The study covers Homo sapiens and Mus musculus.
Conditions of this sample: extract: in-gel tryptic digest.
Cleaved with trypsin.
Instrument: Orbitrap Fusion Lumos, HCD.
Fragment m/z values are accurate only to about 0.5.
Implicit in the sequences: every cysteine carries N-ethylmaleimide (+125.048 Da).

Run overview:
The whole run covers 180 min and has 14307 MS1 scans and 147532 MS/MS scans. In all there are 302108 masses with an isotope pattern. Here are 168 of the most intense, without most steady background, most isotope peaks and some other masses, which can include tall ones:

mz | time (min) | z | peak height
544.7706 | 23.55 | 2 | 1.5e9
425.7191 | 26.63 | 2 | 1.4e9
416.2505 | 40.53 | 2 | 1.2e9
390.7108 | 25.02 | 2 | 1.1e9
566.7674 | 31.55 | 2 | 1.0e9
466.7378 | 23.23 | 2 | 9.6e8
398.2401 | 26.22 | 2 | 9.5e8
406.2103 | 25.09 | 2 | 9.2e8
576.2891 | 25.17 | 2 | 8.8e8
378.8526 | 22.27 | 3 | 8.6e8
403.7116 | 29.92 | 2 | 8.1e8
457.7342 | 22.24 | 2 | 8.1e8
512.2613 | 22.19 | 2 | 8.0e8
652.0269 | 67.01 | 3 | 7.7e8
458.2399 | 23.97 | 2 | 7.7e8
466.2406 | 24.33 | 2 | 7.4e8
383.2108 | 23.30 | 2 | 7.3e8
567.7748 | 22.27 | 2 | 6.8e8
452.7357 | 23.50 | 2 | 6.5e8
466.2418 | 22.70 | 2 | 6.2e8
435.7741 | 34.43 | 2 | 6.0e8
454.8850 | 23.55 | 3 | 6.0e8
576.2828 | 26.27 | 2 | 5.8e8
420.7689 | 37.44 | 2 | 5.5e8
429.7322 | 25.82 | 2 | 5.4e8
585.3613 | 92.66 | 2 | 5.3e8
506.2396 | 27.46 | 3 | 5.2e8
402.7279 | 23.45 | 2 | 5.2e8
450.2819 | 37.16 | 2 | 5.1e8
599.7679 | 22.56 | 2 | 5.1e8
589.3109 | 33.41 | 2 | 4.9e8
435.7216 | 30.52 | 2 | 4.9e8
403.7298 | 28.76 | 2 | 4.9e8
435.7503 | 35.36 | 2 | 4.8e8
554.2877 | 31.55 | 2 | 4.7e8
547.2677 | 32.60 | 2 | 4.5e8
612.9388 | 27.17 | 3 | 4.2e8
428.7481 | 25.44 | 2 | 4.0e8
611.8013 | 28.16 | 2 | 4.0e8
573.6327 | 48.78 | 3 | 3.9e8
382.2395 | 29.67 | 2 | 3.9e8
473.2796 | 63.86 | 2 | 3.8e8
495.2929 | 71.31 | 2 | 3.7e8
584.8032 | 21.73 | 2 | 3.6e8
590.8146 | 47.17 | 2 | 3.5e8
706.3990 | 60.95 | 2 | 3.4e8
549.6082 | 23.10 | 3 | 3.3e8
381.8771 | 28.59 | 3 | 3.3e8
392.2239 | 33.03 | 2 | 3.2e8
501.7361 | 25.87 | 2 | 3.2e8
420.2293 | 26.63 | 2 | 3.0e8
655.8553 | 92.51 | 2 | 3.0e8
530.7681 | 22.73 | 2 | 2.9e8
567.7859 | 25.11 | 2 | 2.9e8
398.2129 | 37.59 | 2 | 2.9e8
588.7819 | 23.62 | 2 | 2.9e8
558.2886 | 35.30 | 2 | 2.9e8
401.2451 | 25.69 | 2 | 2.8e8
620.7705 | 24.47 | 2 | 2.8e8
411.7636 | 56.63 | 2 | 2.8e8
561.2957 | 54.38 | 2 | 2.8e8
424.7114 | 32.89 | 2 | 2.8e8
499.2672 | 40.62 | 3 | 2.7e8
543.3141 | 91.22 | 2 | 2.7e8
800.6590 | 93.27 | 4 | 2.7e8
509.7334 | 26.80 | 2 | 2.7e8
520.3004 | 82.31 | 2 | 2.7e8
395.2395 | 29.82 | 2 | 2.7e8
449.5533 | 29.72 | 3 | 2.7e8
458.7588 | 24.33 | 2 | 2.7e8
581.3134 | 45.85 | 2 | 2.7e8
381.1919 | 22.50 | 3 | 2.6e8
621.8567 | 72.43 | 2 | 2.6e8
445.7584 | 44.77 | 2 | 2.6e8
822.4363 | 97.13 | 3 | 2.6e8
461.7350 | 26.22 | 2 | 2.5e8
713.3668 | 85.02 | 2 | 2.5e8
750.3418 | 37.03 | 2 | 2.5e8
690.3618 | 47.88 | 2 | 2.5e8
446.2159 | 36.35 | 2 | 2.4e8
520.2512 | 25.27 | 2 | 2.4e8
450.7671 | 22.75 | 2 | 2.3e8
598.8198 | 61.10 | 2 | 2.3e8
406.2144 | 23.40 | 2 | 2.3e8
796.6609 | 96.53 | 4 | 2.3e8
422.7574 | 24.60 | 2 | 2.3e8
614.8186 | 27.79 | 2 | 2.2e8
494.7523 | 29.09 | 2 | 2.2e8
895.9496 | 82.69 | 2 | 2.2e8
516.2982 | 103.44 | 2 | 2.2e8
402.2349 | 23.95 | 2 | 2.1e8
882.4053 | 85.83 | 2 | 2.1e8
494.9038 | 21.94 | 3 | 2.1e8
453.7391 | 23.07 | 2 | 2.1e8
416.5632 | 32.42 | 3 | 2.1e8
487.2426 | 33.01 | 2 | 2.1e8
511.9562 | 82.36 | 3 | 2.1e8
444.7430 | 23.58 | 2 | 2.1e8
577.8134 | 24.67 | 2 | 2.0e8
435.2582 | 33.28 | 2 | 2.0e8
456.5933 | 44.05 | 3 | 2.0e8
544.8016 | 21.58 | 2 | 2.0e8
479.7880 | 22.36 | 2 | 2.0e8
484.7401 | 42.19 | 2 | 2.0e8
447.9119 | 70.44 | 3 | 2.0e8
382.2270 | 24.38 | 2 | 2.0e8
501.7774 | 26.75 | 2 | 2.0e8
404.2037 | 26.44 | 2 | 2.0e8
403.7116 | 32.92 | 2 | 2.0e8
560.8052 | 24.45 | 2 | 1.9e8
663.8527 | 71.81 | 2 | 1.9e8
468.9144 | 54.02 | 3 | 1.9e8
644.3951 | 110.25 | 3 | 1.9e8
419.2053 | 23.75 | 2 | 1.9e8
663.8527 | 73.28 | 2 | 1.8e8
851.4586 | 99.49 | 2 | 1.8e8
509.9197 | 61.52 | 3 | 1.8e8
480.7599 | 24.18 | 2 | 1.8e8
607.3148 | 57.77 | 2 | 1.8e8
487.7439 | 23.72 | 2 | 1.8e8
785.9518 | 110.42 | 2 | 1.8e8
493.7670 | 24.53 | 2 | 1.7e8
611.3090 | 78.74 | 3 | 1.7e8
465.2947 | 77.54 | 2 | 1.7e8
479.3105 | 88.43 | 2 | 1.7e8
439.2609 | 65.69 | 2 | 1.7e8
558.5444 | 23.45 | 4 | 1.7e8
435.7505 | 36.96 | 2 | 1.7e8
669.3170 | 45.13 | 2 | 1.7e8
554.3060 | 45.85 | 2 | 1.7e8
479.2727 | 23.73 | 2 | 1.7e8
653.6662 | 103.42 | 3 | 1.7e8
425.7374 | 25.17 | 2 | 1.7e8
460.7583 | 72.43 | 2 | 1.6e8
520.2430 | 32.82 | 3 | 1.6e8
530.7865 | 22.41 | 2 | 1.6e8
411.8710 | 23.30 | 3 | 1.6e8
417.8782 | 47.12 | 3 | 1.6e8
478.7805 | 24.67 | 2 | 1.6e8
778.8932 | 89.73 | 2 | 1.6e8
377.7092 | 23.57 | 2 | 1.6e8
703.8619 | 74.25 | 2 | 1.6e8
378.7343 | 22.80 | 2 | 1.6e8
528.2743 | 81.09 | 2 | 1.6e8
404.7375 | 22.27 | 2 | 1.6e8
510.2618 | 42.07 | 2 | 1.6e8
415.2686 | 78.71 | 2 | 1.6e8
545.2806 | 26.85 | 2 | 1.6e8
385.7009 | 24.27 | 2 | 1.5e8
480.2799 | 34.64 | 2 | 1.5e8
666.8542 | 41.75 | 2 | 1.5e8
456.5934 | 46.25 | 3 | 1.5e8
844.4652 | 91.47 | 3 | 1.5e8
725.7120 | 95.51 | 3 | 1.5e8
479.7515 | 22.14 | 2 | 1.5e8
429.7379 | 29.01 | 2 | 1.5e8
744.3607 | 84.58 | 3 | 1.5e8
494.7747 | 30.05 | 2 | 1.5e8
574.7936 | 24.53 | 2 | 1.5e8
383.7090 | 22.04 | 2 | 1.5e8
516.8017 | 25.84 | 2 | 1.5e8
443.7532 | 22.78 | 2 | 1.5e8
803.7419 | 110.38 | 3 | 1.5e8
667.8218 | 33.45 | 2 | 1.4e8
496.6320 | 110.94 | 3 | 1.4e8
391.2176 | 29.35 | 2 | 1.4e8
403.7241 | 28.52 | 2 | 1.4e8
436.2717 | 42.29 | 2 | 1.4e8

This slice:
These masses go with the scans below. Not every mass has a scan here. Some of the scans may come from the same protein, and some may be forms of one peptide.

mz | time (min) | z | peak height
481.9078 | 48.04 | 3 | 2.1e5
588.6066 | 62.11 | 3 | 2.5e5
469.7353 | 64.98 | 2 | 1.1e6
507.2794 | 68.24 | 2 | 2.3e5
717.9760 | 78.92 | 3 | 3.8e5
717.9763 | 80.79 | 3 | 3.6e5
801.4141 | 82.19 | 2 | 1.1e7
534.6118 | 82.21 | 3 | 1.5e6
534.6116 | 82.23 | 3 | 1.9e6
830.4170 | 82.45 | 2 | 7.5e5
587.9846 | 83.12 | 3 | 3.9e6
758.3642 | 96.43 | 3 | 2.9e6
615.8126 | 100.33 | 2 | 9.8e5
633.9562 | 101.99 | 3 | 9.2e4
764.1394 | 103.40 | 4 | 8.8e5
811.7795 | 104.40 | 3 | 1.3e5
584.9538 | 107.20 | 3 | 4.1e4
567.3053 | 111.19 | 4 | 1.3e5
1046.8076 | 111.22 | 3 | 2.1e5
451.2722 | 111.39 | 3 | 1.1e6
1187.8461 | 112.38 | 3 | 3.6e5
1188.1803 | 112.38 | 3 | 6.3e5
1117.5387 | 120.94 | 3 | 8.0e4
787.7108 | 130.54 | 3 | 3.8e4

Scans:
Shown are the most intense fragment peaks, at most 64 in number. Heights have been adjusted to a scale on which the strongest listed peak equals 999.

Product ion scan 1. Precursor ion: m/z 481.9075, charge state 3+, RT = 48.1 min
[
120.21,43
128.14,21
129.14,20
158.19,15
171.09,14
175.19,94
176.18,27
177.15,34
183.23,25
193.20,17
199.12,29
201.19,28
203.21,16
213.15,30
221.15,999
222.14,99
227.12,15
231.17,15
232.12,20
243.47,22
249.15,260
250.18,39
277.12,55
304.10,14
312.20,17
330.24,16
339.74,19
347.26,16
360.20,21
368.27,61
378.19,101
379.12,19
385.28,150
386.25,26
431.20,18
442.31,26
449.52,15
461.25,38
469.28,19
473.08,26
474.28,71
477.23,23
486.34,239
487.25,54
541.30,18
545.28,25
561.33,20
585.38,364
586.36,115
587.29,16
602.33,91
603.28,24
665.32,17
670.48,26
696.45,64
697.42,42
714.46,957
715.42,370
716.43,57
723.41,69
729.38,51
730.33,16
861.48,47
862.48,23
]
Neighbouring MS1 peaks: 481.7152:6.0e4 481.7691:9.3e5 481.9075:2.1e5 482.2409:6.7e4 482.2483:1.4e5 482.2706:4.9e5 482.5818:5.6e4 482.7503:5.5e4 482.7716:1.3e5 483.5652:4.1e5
Explained peaks: 175.19 = y(1) +R; 474.28 = y(4) +GIE; 545.28 = y(5) +A; 602.33 = y(6) +G; 442.31 = y(9)^2+ +PAL; 561.33 = b(6); 729.38 = b(8) +PA; 585.38 = y(6)-17; 177.15 = a(2); 586.36 = y(6)-17 isotope; 603.28 = y(6) isotope; 730.33 = b(8) isotope
Match: M[Oxidation]GPAMGPALGAGIER (prob. 80%); or LAAENTENESLPR (prob. 15%)
More than one peptide fits the precursor and some of the fragments.
Protein: Heterogeneous nuclear ribonucleoprotein M (HNRNPM, P52272, Homo sapiens), if the peptide is right

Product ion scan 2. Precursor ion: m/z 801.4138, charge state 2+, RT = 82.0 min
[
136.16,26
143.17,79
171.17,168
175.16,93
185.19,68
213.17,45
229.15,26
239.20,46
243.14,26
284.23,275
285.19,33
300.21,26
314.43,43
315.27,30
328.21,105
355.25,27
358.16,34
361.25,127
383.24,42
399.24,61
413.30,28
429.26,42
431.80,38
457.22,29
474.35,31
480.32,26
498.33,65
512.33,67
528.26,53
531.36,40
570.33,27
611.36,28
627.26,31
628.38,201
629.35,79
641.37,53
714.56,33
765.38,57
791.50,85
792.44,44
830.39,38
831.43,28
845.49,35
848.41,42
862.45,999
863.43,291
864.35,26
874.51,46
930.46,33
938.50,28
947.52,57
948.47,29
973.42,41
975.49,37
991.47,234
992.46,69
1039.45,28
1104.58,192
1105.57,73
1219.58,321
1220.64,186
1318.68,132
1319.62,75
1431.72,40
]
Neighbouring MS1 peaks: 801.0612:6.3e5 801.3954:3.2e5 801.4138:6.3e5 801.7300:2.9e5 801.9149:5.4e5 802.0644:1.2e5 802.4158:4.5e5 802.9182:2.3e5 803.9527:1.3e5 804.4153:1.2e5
Explained peaks: 175.16 = y(1) +R; 361.25 = y(3) +SV; 765.38 = y(7); 862.45 = y(8) +P; 431.80 = y(8)^2+; 991.47 = y(9) +E; 1104.58 = y(10) +L; 1219.58 = y(11) +D; 1318.68 = y(12) +V; 1431.72 = y(13) +L; 171.17 = b(2) +AV; 284.23 = b(3) +L; 498.33 = b(5) +VD; 611.36 = b(6) +L; 845.49 = y(8)-17; 973.42 = y(9)-18; 480.32 = b(5)-18; 143.17 = a(2); 355.25 = a(4); 863.43 = y(8) isotope; 992.46 = y(9) isotope; 1105.57 = y(10) isotope; 1220.64 = y(11) isotope; 1319.62 = y(12) isotope
Match: AVLVDLEPGTMDSVR (prob. 99%)
Protein: Tubulin beta-4B chain (TUBB4B, P68371, Homo sapiens) (or a close relative)

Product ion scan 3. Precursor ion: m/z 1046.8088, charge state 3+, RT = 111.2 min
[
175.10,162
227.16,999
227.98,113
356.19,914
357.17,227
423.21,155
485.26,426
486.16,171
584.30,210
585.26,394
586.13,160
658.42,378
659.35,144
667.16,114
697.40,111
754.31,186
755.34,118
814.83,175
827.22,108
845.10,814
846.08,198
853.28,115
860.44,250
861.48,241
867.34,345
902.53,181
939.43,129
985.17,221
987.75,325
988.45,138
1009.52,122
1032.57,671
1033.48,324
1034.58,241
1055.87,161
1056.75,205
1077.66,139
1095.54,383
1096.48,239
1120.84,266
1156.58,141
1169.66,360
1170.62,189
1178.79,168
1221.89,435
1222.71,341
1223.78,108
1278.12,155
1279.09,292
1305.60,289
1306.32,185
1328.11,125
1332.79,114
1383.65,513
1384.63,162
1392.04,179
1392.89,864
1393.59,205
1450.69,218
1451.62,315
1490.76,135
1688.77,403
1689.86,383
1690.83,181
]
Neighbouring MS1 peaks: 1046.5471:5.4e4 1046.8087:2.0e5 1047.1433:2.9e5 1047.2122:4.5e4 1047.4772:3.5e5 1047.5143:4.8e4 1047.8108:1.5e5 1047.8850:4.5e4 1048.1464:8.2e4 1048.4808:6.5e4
Explained peaks: none made
Match: no reliable match

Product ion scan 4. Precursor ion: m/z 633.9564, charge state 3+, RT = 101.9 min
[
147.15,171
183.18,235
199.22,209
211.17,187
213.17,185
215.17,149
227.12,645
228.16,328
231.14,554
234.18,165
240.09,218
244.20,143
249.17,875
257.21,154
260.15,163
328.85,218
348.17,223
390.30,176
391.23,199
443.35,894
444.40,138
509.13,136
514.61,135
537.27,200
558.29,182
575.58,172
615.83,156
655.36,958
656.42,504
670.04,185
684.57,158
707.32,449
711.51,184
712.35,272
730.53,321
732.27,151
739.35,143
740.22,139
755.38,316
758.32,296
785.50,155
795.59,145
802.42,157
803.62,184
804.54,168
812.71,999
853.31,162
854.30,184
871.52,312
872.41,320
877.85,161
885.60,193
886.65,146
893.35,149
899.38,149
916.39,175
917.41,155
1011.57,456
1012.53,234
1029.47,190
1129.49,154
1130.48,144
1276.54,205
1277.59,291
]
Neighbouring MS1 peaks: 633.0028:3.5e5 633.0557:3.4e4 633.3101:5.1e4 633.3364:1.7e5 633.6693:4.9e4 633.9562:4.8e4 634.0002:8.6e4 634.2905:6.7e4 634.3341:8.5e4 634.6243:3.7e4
Explained peaks: 147.15 = y(1) +K; 390.30 = y(4) +AGD; 537.27 = y(5) +F; 684.57 = y(6) +F; 443.35 = y(8)^2+ +NS; 1276.54 = y(11) +FDE; 707.32 = y(12)^2+ +H; 812.71 = y(14)^2+ +PL; 249.17 = a(2); 244.20 = y(2)-18 or b(4)^2+; 1129.49 = y(10) or b(9)
Match: [Acetyl]-SFPLHFDENSFFAGDK (prob. 85%)
Protein: ERO1-like protein alpha (ERO1A, Q96HE7, Homo sapiens)

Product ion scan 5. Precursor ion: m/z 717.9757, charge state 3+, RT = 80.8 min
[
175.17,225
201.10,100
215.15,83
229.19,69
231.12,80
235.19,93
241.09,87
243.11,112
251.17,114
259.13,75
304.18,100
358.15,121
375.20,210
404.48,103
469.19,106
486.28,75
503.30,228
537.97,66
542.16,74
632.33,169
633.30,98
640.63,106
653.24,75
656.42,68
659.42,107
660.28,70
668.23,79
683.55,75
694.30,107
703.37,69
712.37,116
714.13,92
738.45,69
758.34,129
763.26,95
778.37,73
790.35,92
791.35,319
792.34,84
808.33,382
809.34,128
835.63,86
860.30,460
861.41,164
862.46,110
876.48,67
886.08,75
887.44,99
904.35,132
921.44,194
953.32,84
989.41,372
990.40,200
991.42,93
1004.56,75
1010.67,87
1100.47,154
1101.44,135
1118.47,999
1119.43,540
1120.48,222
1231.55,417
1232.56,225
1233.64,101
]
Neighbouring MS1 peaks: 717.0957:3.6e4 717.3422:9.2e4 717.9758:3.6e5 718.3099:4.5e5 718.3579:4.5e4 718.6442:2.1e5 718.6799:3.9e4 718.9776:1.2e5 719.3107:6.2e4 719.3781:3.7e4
Explained peaks: 175.17 = y(1) +R; 304.18 = y(2) +E; 375.20 = y(3) +A; 503.30 = y(4) +Q; 632.33 = y(5) +E; 860.30 = y(6) +C; 989.41 = y(7) +E; 1118.47 = y(8) +E; 1231.55 = y(9) +I; 251.17 = b(2) +YS; 694.30 = b(6); 808.33 = b(7) +N; 921.44 = b(8) +L; 358.15 = y(3)-17; 486.28 = y(4)-17; 1100.47 = y(8)-18; 790.35 = b(7)-18; 791.35 = b(7)-17; 904.35 = b(8)-17; 712.37 = precursor-18^3+; 792.34 = b(7)-17 isotope; 809.34 = b(7) isotope; 861.41 = y(6) isotope; 990.40 = y(7) isotope; 1101.44 = y(8)-18 isotope; 1119.43 = y(8) isotope; 1232.56 = y(9) isotope
Match: YSEEANNLIEECEQAER (prob. 99%)
Protein: ERO1-like protein alpha (ERO1A, Q96HE7, Homo sapiens)

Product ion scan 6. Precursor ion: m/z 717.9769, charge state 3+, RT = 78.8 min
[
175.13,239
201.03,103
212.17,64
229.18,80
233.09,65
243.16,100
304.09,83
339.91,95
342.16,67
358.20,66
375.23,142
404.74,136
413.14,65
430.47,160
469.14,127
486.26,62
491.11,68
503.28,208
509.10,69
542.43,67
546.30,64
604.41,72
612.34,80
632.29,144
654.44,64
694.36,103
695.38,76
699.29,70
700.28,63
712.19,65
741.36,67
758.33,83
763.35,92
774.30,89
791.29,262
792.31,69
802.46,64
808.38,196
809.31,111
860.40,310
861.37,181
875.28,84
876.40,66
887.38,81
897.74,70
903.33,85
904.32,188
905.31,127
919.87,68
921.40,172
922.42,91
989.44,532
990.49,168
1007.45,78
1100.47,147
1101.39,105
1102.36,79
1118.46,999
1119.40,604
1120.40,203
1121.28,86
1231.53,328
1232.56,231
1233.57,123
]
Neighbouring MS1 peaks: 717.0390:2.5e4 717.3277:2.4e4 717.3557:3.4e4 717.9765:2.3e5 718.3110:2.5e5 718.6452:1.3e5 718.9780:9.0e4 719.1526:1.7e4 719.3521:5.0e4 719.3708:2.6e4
Same precursor as scan 5, but 2 min earlier. Recurring here: that scan's y(2), y(3), y(4), y(5), y(6), y(7), y(8) and y(9).
Explained peaks: 175.13 = y(1) +R; 304.09 = y(2) +E; 375.23 = y(3) +A; 503.28 = y(4) +Q; 632.29 = y(5) +E; 860.40 = y(6) +C; 989.44 = y(7) +E; 1118.46 = y(8) +E; 1231.53 = y(9) +I; 887.38 = y(14)^2+; 694.36 = b(6); 808.38 = b(7) +N; 404.74 = b(7)^2+; 921.40 = b(8) +L; 358.20 = y(3)-17; 486.26 = y(4)-17; 1100.47 = y(8)-18; 233.09 = b(2)-18; 491.11 = b(4)-18; 791.29 = b(7)-17; 712.19 = precursor-18^3+; 792.31 = b(7)-17 isotope; 809.31 = b(7) isotope; 861.37 = y(6) isotope; 922.42 = b(8) isotope; 990.49 = y(7) isotope; 1101.39 = y(8)-18 isotope; 1119.40 = y(8) isotope; 1232.56 = y(9) isotope
Match: YSEEANNLIEECEQAER (prob. 99%)
Protein: ERO1-like protein alpha (ERO1A, Q96HE7, Homo sapiens)

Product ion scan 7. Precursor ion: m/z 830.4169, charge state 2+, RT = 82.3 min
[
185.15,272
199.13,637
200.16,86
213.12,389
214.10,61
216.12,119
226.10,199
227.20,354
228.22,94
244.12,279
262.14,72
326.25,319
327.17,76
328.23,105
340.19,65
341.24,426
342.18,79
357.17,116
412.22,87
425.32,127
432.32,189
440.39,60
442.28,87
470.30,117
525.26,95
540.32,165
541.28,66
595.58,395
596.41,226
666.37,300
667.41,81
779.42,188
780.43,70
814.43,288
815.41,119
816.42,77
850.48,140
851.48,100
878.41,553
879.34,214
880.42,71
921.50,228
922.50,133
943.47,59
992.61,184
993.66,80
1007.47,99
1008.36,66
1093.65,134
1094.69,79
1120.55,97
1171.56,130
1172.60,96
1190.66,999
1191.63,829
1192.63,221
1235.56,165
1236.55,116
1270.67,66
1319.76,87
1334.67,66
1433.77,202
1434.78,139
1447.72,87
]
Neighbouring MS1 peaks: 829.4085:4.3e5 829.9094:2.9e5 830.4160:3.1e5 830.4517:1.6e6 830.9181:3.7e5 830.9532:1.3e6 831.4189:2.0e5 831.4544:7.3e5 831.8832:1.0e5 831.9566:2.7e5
Explained peaks: 878.41 = y(8); 1007.47 = y(9) +E; 1120.55 = y(10) +L; 1235.56 = y(11) +D; 1334.67 = y(12) +V; 1447.72 = y(13) +L; 213.12 = b(2) +[Acetyl]-AV; 326.25 = b(3) +L; 425.32 = b(4) +V; 540.32 = b(5) +D; 185.15 = a(2); 541.28 = b(5) isotope; 879.34 = y(8) isotope; 1008.36 = y(9) isotope; 1236.55 = y(11) isotope
Match: [Acetyl]-AVLVDLEPGTM[Oxidation]DSVR (prob. 85%)
Protein: Tubulin beta-4B chain (TUBB4B, P68371, Homo sapiens) (or a close relative)

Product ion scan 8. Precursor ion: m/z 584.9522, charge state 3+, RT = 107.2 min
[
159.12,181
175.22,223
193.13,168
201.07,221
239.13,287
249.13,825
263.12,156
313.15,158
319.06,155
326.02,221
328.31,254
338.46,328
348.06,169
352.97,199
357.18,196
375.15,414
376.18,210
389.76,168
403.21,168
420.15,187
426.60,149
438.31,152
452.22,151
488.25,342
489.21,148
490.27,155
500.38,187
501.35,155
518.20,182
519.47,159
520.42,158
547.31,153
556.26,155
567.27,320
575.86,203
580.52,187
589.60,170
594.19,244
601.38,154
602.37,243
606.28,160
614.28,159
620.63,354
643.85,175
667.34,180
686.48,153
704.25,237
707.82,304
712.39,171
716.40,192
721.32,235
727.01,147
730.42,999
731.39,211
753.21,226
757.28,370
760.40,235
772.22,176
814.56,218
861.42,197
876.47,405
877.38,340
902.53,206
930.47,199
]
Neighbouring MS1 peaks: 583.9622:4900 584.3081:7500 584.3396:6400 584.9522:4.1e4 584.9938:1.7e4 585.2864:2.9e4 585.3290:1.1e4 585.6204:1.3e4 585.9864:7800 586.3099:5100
Explained peaks: 375.15 = y(2) +CK; 488.25 = y(3) +I; 601.38 = y(4) +I; 730.42 = y(5) +E; 518.20 = b(4); 704.25 = b(5) +W; 876.47 = b(7) +DG; 357.18 = y(2)-18; 712.39 = y(5)-18; 239.13 = b(2)-17; 159.12 = Imm-W; 489.21 = y(3) isotope; 731.39 = y(5) isotope
Match: VRDFWDGFEIICK (prob. 99%)
Protein: Lysine-specific demethylase 3B (KDM3B, Q7LBC6, Homo sapiens)

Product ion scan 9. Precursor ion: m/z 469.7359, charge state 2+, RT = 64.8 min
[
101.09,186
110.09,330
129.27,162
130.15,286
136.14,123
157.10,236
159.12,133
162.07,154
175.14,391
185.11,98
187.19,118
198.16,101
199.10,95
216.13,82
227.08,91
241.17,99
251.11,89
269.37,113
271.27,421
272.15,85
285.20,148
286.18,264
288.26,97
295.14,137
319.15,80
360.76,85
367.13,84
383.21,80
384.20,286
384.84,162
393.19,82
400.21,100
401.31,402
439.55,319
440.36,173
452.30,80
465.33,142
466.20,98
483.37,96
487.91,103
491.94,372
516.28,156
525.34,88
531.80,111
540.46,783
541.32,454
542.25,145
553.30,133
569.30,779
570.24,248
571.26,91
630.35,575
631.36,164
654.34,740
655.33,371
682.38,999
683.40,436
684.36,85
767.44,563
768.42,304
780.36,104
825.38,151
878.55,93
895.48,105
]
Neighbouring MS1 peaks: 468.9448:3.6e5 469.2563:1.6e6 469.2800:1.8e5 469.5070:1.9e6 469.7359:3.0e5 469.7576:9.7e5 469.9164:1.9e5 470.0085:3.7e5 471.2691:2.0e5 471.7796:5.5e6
Explained peaks: none made
Match: not identified

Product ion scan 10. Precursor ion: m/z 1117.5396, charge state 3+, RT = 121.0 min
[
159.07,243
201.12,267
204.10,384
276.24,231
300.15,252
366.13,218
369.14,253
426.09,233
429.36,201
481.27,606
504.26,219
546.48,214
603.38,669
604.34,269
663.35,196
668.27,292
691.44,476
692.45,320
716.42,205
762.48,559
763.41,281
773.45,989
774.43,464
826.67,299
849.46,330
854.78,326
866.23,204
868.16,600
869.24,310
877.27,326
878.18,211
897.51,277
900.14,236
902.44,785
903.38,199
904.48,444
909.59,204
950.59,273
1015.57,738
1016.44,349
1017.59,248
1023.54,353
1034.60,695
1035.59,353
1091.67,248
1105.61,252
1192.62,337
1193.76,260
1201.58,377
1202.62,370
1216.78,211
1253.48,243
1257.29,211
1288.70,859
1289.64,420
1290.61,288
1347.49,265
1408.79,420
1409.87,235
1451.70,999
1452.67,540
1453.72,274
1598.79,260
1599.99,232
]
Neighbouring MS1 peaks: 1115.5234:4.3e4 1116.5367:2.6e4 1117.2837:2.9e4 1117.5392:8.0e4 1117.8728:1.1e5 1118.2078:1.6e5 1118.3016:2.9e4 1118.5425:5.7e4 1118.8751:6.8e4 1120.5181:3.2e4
Explained peaks: 276.24 = y(2) +EK; 603.38 = y(4) +CV; 716.42 = y(5) +L; 773.45 = y(6) +G; 902.44 = y(7) +E; 1015.57 = y(8) +L; 1201.58 = y(9) +W; 1288.70 = y(10) +S; 1451.70 = y(11) +Y; 1598.79 = y(12) +F; 481.27 = b(4); 691.44 = b(6) +PL; 762.48 = b(7) +A; 849.46 = b(8) +S; 1034.60 = b(10) +GQ; 1091.67 = b(11) +G; 546.48 = b(11)^2+; 1192.62 = b(12) +T; 1408.79 = b(14) +SE; 826.67 = b(16)^2+ +EN; 877.27 = b(17)^2+ +T; 950.59 = b(18)^2+ +F; 868.16 = b(17)-18^2+; 159.07 = Imm-W; 604.34 = y(4) isotope; 763.41 = b(7) isotope; 774.43 = y(6) isotope; 903.38 = y(7) isotope; 1016.44 = y(8) isotope; 1035.59 = b(10) isotope; 1193.76 = b(12) isotope; 1409.87 = b(14) isotope; 1452.67 = y(11) isotope; 1599.99 = y(12) isotope
Match: RPLNPLASGQGTSEENTFYSWLEGLCVEK (prob. 99%)
Protein: ERO1-like protein alpha (ERO1A, Q96HE7, Homo sapiens)

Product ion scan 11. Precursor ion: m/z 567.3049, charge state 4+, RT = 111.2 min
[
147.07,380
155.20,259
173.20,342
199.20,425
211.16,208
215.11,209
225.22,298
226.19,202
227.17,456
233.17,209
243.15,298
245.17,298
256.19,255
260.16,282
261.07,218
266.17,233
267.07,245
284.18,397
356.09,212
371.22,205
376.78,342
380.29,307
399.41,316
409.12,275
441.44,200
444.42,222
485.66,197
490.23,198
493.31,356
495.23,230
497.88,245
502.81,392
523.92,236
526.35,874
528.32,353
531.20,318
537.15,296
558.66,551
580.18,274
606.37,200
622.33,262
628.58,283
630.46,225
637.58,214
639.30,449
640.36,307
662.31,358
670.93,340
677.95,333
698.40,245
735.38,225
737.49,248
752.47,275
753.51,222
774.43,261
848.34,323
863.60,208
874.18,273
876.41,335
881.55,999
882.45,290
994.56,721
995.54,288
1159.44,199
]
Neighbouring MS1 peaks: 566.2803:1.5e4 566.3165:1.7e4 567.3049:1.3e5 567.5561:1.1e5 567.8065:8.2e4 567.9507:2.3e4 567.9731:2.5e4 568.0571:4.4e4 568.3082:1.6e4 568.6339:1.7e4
Explained peaks: 147.07 = y(1) +K; 260.16 = y(2) +I; 526.35 = y(4) +HE; 639.30 = y(5) +L; 752.47 = y(6) +I; 376.78 = y(6)^2+; 881.55 = y(7) +E; 994.56 = y(8) +L; 497.88 = y(8)^2+; 284.18 = b(2) +[Acetyl]-IQ; 399.41 = b(3) +D; 528.32 = b(4) +E; 523.92 = b(8)^2+; 1159.44 = b(9) +L; 580.18 = b(9)^2+; 243.15 = y(2)-17; 622.33 = y(5)-17; 735.38 = y(6)-17; 863.60 = y(7)-18; 266.17 = b(2)-18; 267.07 = b(2)-17; 256.19 = a(2); 371.22 = a(3) or y(3)-18; 441.44 = y(7)^2+ or b(7)-18^2+; 995.54 = y(8) isotope
Match: [Acetyl]-IQDEENKM[Oxidation]LLLEILHEIK (prob. 85%)
Protein: ERO1-like protein alpha (ERO1A, Q96HE7, Homo sapiens)

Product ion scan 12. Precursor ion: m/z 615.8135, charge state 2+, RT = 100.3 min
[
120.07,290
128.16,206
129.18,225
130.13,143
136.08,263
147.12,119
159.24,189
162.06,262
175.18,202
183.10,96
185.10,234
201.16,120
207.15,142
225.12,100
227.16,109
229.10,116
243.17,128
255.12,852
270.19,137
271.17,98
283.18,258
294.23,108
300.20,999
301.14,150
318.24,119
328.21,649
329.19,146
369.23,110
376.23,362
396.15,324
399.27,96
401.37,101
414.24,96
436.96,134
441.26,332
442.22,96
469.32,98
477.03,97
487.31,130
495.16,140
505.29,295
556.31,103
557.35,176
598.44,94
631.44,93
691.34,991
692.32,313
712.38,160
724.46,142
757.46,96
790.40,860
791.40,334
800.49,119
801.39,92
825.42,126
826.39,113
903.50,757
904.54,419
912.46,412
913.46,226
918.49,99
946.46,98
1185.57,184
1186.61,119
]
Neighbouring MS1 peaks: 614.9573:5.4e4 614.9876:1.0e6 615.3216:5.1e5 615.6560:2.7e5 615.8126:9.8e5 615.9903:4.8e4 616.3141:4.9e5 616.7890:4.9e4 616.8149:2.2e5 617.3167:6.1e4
Explained peaks: 147.12 = y(1) +K; 376.23 = y(4) +GTA; 505.29 = y(5) +E; 691.34 = y(6) +W; 790.40 = y(7) +V; 396.15 = y(7)^2+; 903.50 = y(8) +L; 328.21 = b(2) +CV; 441.26 = b(3) +L; 912.46 = b(7); 129.18 = y(1)-18; 487.31 = y(5)-18; 300.20 = a(2); 201.16 = a(1) or y(2)-17; 159.24 = Imm-W; 442.22 = b(3) isotope; 692.32 = y(6) isotope; 791.40 = y(7) isotope; 904.54 = y(8) isotope; 913.46 = b(7) isotope
Match: CVLVWEGTAK (prob. 99%)
Protein: U4/U6 small nuclear ribonucleoprotein Prp3 (PRPF3, O43395, Homo sapiens)

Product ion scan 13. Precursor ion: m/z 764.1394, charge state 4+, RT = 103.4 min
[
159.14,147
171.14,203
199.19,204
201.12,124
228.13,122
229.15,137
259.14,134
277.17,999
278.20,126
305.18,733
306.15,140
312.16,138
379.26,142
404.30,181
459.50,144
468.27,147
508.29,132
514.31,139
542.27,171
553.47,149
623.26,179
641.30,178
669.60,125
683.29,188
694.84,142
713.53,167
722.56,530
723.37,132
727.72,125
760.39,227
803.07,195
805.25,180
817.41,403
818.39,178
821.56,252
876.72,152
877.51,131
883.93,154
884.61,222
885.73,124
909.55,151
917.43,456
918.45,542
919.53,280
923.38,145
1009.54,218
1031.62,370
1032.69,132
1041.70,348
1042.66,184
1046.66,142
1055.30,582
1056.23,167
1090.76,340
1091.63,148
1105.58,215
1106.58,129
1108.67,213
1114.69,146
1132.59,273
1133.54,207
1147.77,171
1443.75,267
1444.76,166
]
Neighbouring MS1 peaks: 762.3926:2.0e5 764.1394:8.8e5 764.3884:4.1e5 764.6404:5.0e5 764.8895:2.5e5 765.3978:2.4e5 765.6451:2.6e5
Explained peaks: 379.26 = y(3) +FGR; 508.29 = y(4) +E; 623.26 = y(5) +D; 312.16 = y(5)^2+; 760.39 = y(6) +H; 817.41 = y(7) +G; 918.45 = y(8) +T; 1031.62 = y(9) +L; 1132.59 = y(10) +T; 1443.75 = y(13) +PTL; 722.56 = y(13)^2+; 821.56 = y(15)^2+ +PT; 1055.30 = y(20)^2+; 917.43 = y(25)^3+; 305.18 = b(2) +[Acetyl]-VY; 404.30 = b(3) +V; 1147.77 = b(21)^2+; 713.53 = y(13)-18^2+; 277.17 = a(2); 818.39 = y(7) isotope; 919.53 = y(8) isotope; 1032.69 = y(9) isotope; 1133.54 = y(10) isotope; 1444.76 = y(13) isotope
Match: [Acetyl]-VYVYLQHPAGIEPTPTLTLTGHDEFGR (prob. 80%)
Protein: Integrin alpha-5 (ITGA5, P08648, Homo sapiens), if the peptide is right

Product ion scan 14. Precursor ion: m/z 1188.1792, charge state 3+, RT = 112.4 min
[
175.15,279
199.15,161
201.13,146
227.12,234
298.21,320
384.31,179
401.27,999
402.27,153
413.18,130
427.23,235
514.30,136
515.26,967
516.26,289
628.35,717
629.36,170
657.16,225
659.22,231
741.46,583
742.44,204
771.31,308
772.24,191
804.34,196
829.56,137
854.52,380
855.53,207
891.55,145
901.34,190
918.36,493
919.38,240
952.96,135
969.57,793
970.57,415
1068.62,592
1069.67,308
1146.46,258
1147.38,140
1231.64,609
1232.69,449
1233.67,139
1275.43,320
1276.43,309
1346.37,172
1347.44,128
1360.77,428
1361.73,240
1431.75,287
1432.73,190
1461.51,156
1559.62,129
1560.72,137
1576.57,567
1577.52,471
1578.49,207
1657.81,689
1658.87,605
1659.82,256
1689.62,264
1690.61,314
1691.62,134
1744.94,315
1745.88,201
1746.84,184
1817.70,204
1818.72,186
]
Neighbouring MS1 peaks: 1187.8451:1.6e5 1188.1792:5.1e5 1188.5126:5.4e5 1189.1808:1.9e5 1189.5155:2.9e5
Explained peaks: 175.15 = y(1) +R; 401.27 = y(3) +PE; 201.13 = y(3)^2+; 515.26 = y(4) +N; 628.35 = y(5) +L; 741.46 = y(6) +L; 854.52 = y(7) +L; 969.57 = y(8) +D; 1068.62 = y(9) +V; 1231.64 = y(10) +Y; 1360.77 = y(11) +E; 1431.75 = y(12) +A; 1560.72 = y(13) +E; 1657.81 = y(14) +P; 829.56 = y(14)^2+; 1744.94 = y(15) +S; 657.16 = b(6); 771.31 = b(7) +N; 918.36 = b(8) +F; 1146.46 = b(9) +C; 1275.43 = b(10) +E; 1461.51 = b(12) +AD; 1576.57 = b(13) +D; 1689.62 = b(14) +I; 1817.70 = b(15) +Q; 952.96 = b(16)^2+ +S; 384.31 = y(3)-17; 901.34 = b(8)-17; 514.30 = a(5); 1346.37 = b(11) or b(23)-17^2+; 402.27 = y(3) isotope; 516.26 = y(4) isotope; 629.36 = y(5) isotope; 742.44 = y(6) isotope; 772.24 = b(7) isotope; 855.53 = y(7) isotope; 919.38 = b(8) isotope; 970.57 = y(8) isotope; 1069.67 = y(9) isotope; 1147.38 = b(9) isotope; 1232.69 = y(10) isotope; 1276.43 = b(10) isotope; 1361.73 = y(11) isotope; 1432.73 = y(12) isotope; 1577.52 = b(13) isotope; 1658.87 = y(14) isotope; 1690.61 = b(14) isotope; 1745.88 = y(15) isotope; 1818.72 = b(15) isotope
Match: HDDSSDNFCEADDIQSPEAEYVDLLLNPER at M+1 (prob. 98%)
Protein: ERO1-like protein alpha (ERO1A, Q96HE7, Homo sapiens)

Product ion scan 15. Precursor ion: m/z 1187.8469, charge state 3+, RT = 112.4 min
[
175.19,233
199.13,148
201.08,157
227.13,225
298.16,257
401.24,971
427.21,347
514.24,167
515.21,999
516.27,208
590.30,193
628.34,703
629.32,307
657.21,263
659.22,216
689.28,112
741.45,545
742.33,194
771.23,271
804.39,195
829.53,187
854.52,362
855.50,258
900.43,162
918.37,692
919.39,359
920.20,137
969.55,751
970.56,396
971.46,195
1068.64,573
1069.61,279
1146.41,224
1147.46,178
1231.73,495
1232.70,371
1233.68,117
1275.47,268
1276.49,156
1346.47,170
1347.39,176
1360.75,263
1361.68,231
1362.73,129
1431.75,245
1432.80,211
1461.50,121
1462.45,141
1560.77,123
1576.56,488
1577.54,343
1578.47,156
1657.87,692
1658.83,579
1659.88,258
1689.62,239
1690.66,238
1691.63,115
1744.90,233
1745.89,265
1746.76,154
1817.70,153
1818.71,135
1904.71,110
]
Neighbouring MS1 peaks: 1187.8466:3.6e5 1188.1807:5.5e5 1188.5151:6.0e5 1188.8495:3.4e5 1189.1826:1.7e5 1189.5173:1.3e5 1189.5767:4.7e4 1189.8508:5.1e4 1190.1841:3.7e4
Explained peaks: 175.19 = y(1) +R; 401.24 = y(3) +PE; 201.08 = y(3)^2+; 515.21 = y(4) +N; 628.34 = y(5) +L; 741.45 = y(6) +L; 854.52 = y(7) +L; 969.55 = y(8) +D; 1068.64 = y(9) +V; 1231.73 = y(10) +Y; 1360.75 = y(11) +E; 1431.75 = y(12) +A; 1560.77 = y(13) +E; 1657.87 = y(14) +P; 829.53 = y(14)^2+; 1744.90 = y(15) +S; 657.21 = b(6); 771.23 = b(7) +N; 918.37 = b(8) +F; 1146.41 = b(9) +C; 1275.47 = b(10) +E; 1346.47 = b(11) +A; 1461.50 = b(12) +D; 1576.56 = b(13) +D; 1689.62 = b(14) +I; 1817.70 = b(15) +Q; 1904.71 = b(16) +S; 427.21 = a(4); 514.24 = a(5); 900.43 = b(15)-18^2+ or b(8)-18; 516.27 = y(4) isotope; 629.32 = y(5) isotope; 742.33 = y(6) isotope; 919.39 = b(8) isotope; 970.56 = y(8) isotope; 1069.61 = y(9) isotope; 1147.46 = b(9) isotope; 1232.70 = y(10) isotope; 1276.49 = b(10) isotope; 1347.39 = b(11) isotope; 1361.68 = y(11) isotope; 1432.80 = y(12) isotope; 1577.54 = b(13) isotope; 1658.83 = y(14) isotope; 1690.66 = b(14) isotope; 1745.89 = y(15) isotope; 1818.71 = b(15) isotope
Match: HDDSSDNFCEADDIQSPEAEYVDLLLNPER (prob. 99%)
Protein: ERO1-like protein alpha (ERO1A, Q96HE7, Homo sapiens)

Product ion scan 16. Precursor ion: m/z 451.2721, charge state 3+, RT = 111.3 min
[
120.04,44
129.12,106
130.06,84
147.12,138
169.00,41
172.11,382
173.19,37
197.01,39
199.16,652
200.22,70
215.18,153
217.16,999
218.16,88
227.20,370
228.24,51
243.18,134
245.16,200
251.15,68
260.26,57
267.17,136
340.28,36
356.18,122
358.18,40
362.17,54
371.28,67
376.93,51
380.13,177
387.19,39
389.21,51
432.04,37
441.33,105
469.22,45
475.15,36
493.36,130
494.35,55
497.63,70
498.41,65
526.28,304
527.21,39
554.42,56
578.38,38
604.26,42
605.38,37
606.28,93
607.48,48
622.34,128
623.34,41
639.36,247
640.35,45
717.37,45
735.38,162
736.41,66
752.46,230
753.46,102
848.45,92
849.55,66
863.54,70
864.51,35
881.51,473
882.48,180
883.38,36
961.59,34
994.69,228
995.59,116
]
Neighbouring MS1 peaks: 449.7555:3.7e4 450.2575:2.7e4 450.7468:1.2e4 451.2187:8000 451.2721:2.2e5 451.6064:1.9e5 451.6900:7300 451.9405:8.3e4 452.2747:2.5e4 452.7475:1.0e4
Against scan 11, the neutral mass is about 914.40 Da lighter. Recurring here: scan 11's y(1), y(2), y(4), y(5), y(6), y(6)^2+, y(7) and y(8). Shifted by that mass: that scan's b(9) to 245.16 (b(2) here).
Explained peaks: 147.12 = y(1) +K; 260.26 = y(2) +I; 389.21 = y(3) +E; 526.28 = y(4) +H; 639.36 = y(5) +L; 752.46 = y(6) +I; 376.93 = y(6)^2+; 881.51 = y(7) +E; 441.33 = y(7)^2+; 994.69 = y(8) +L; 554.42 = y(9)^2+ +L; 245.16 = b(2) +ML; 358.18 = b(3) +L; 129.12 = y(1)-18; 243.18 = y(2)-17; 371.28 = y(3)-18; 622.34 = y(5)-17; 863.54 = y(7)-18; 340.28 = b(3)-18; 217.16 = a(2); 527.21 = y(4) isotope; 623.34 = y(5)-17 isotope; 640.35 = y(5) isotope; 753.46 = y(6) isotope; 882.48 = y(7) isotope; 995.59 = y(8) isotope
Match: MLLLEILHEIK (prob. 99%)
Protein: ERO1-like protein alpha (ERO1A, Q96HE7, Homo sapiens)

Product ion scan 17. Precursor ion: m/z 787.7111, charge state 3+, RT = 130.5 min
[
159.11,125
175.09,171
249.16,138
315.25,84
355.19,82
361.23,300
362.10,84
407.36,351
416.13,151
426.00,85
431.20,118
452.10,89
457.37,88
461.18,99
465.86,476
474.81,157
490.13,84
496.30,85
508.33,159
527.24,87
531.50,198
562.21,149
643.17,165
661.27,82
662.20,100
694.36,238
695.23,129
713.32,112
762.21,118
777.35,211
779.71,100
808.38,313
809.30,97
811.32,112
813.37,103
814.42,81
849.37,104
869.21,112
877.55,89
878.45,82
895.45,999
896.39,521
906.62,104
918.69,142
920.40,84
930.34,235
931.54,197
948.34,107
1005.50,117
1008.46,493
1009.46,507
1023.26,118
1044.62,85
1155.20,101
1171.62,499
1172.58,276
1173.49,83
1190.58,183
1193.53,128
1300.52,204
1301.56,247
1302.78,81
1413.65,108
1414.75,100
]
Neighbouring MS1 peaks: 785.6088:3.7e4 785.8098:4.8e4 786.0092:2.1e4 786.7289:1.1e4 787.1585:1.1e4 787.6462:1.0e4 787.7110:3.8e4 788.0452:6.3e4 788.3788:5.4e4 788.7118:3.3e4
Explained peaks: 175.09 = y(1) +R; 361.23 = y(3) +GE; 508.33 = y(4) +F; 694.36 = y(5) +W; 808.38 = y(6) +N; 895.45 = y(7) +S; 1008.46 = y(8) +L; 1171.62 = y(9) +Y; 1300.52 = y(10) +E; 1413.65 = y(11) +L; 461.18 = b(4); 562.21 = b(5) +T; 661.27 = b(6) +V; 762.21 = b(7) +T; 849.37 = b(8) +S; 948.34 = b(9) +V; 531.50 = b(10)^2+ +L; 1190.58 = b(11) +E; 777.35 = b(14)^2+ +YLS; 918.69 = b(16)-18^2+; 159.11 = Imm-W; 362.10 = y(3) isotope; 695.23 = y(5) isotope; 809.30 = y(6) isotope; 896.39 = y(7) isotope; 1414.75 = y(11) isotope
Match: M[Oxidation]NQATVTSVLEYLSNWFGER (prob. 99%)
Protein: Gem-associated protein 2 (GEMIN2, O14893, Homo sapiens)

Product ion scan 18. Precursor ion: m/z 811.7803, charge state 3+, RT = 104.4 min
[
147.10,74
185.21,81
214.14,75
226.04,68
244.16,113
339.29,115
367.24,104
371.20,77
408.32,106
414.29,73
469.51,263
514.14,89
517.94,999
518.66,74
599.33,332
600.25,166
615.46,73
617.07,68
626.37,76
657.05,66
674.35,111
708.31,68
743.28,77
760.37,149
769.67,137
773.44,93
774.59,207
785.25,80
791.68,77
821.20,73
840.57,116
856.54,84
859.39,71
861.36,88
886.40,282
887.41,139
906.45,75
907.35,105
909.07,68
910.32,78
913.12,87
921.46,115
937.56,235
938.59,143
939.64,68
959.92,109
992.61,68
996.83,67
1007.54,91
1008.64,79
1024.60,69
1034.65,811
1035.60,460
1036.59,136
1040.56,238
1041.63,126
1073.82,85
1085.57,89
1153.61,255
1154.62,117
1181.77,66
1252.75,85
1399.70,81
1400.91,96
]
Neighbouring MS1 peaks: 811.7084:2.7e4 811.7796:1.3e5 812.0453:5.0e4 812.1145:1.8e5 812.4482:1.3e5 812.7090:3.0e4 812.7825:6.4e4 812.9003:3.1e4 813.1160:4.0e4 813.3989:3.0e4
Explained peaks: 147.10 = y(1) +K; 599.33 = y(5); 840.57 = y(8) +AGL; 937.56 = y(9) +P; 469.51 = y(9)^2+; 1034.65 = y(10) +P; 517.94 = y(10)^2+; 1181.77 = y(11) +M[Oxidation]; 774.59 = y(15)^2+; 626.37 = b(7); 773.44 = b(8) +M[Oxidation]; 886.40 = b(9) +L; 1040.56 = b(11) +PG; 1153.61 = b(12) +L; 1252.75 = b(13) +V; 1399.70 = b(14) +M[Oxidation]; 861.36 = b(18)^2+; 1073.82 = y(21)-18^2+; 909.07 = b(19)-18^2+; 185.21 = a(2); 600.25 = y(5) isotope; 887.41 = b(9) isotope; 938.59 = y(9) isotope; 1035.60 = y(10) isotope; 1041.63 = b(11) isotope; 1154.62 = b(12) isotope
Match: LVGGADLM[Oxidation]LPGLVM[Oxidation]PPAGLPQVQK (prob. 99%)
Protein: Eukaryotic translation initiation factor 2D (EIF2D, P41214, Homo sapiens)

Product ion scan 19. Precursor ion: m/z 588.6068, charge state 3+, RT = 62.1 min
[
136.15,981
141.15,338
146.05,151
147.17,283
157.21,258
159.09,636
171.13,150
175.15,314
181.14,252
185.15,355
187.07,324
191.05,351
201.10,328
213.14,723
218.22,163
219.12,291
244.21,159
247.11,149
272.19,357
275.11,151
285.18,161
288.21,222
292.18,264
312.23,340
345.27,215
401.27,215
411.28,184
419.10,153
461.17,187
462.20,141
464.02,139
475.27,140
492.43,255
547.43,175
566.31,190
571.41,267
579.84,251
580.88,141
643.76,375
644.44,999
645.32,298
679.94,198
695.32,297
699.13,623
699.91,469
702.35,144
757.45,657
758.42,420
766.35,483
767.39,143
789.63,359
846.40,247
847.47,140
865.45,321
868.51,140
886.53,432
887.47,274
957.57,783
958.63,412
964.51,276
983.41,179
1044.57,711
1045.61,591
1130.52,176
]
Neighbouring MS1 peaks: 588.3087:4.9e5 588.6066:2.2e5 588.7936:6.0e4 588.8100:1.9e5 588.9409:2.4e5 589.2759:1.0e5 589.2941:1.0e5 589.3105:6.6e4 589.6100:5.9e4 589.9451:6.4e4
Explained peaks: 147.17 = y(1) +K; 218.22 = y(2) +A; 547.43 = y(5) +VET; 846.40 = y(7) +CA; 983.41 = y(8) +H; 492.43 = y(8)^2+; 1130.52 = y(9) +F; 643.76 = y(11)^2+ +GV; 789.63 = y(13)^2+ +YQ; 187.07 = b(2) +GE; 461.17 = b(4)-17; 159.09 = a(2); 136.15 = Imm-Y; 847.47 = y(7) isotope
Match: GEYQGVFHCAVETAK (prob. 99%)
Protein: Mitochondrial dicarboxylate carrier (SLC25A10, Q9UBX3, Homo sapiens)

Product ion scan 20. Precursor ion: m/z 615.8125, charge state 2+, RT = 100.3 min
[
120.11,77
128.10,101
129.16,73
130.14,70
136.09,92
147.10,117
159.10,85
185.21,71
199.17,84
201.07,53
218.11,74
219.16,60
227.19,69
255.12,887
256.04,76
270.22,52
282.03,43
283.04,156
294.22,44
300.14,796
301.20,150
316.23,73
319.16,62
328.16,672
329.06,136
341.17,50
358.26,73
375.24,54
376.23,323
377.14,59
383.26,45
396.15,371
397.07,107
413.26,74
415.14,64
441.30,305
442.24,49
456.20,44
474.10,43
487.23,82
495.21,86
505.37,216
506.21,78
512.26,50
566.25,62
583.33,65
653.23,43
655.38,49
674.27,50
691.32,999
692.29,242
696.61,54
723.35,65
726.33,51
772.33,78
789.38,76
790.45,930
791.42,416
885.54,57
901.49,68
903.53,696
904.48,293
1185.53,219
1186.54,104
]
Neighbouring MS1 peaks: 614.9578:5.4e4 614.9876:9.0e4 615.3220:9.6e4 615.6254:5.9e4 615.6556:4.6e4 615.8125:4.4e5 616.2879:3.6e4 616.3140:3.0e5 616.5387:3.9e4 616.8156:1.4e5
Same precursor as scan 12 and at about the same time. The peaks in common include that scan's b(3), y(1), y(4), y(5), y(6), y(7), y(7)^2+ and y(8).
Explained peaks: 147.10 = y(1) +K; 218.11 = y(2) +A; 319.16 = y(3) +T; 376.23 = y(4) +G; 505.37 = y(5) +E; 691.32 = y(6) +W; 790.45 = y(7) +V; 396.15 = y(7)^2+; 903.53 = y(8) +L; 328.16 = b(2) +CV; 441.30 = b(3) +L; 726.33 = b(5) +VW; 358.26 = y(4)-18; 487.23 = y(5)-18; 674.27 = y(6)-17; 772.33 = y(7)-18; 885.54 = y(8)-18; 300.14 = a(2); 413.26 = a(3); 512.26 = a(4); 159.10 = Imm-W; 377.14 = y(4) isotope; 442.24 = b(3) isotope; 506.21 = y(5) isotope; 692.29 = y(6) isotope; 791.42 = y(7) isotope; 904.48 = y(8) isotope
Match: CVLVWEGTAK (prob. 99%)
Protein: U4/U6 small nuclear ribonucleoprotein Prp3 (PRPF3, O43395, Homo sapiens)

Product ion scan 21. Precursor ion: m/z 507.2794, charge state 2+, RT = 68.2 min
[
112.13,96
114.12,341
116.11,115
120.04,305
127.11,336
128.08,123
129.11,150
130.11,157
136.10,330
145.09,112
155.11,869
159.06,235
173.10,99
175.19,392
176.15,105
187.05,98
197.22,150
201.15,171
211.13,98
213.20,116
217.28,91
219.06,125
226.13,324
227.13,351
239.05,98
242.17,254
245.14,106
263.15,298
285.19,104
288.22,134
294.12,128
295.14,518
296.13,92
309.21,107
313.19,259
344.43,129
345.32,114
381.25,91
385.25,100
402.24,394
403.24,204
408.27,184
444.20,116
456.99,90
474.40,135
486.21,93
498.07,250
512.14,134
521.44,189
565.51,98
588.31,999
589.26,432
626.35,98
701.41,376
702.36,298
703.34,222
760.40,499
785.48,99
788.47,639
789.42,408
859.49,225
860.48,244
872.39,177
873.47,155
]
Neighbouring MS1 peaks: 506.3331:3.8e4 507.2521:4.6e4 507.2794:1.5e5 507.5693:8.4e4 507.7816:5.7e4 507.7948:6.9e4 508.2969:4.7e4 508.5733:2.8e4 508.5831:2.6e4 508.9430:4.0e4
Explained peaks: 175.19 = y(1) +R; 288.22 = y(2) +L; 402.24 = y(4) +GG; 588.31 = y(5) +W; 701.41 = y(6) +L; 788.47 = y(7) +S; 859.49 = y(8) +A; 155.11 = b(2) +[Delta:H(2)C(2)]-AG; 226.13 = b(3) +A; 313.19 = b(4) +S; 385.25 = y(4)-17; 408.27 = b(5)-18; 127.11 = a(2); 285.19 = a(4); 295.14 = b(4)-18 or y(5)^2+; 159.06 = Imm-W; 589.26 = y(5) isotope; 789.42 = y(7) isotope
Match: [Delta:H(2)C(2)]-AGASLWGGLR (prob. 85%)
Protein: Integrin alpha-5 (ITGA5, P08648, Homo sapiens)

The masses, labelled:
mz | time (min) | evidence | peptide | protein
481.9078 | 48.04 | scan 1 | M[Oxidation]GPAMGPALGAGIER (uncertain) | HNRNPM, if the peptide is right
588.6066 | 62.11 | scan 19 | GEYQGVFHCAVETAK | SLC25A10
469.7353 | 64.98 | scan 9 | unlabelled | -
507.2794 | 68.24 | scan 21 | [Delta:H(2)C(2)]-AGASLWGGLR | ITGA5
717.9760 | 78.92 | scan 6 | YSEEANNLIEECEQAER | ERO1A
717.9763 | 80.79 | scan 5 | YSEEANNLIEECEQAER | ERO1A
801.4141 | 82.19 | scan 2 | AVLVDLEPGTMDSVR | TUBB4B (or a close relative)
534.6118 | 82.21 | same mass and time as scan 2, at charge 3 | AVLVDLEPGTMDSVR | TUBB4B (or a close relative)
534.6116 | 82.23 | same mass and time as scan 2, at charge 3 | AVLVDLEPGTMDSVR | TUBB4B (or a close relative)
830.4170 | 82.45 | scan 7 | [Acetyl]-AVLVDLEPGTM[Oxidation]DSVR | TUBB4B (or a close relative)
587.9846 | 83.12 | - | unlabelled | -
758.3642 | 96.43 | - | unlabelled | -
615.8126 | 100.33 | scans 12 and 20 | CVLVWEGTAK | PRPF3
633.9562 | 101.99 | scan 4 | [Acetyl]-SFPLHFDENSFFAGDK | ERO1A
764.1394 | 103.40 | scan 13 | [Acetyl]-VYVYLQHPAGIEPTPTLTLTGHDEFGR (uncertain) | ITGA5, if the peptide is right
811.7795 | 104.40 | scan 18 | LVGGADLM[Oxidation]LPGLVM[Oxidation]PPAGLPQVQK | EIF2D
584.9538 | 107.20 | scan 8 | VRDFWDGFEIICK | KDM3B
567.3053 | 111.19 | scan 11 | [Acetyl]-IQDEENKM[Oxidation]LLLEILHEIK | ERO1A
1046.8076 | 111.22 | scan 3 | unlabelled | -
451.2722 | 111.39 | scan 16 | MLLLEILHEIK | ERO1A
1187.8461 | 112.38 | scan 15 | HDDSSDNFCEADDIQSPEAEYVDLLLNPER | ERO1A
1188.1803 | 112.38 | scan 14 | HDDSSDNFCEADDIQSPEAEYVDLLLNPER at M+1 | ERO1A
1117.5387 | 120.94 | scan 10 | RPLNPLASGQGTSEENTFYSWLEGLCVEK | ERO1A
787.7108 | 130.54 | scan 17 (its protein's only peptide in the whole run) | M[Oxidation]NQATVTSVLEYLSNWFGER | GEMIN2 (rests on one peptide)

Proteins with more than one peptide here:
- Scans 4, 5, 6, 10, 11, 14, 15 and 16: 6 peptides of ERO1-like protein alpha (ERO1A, Q96HE7, Homo sapiens). These scans cover residues 120-136, 158-187, 216-244 and 335-368 of its 468 residues.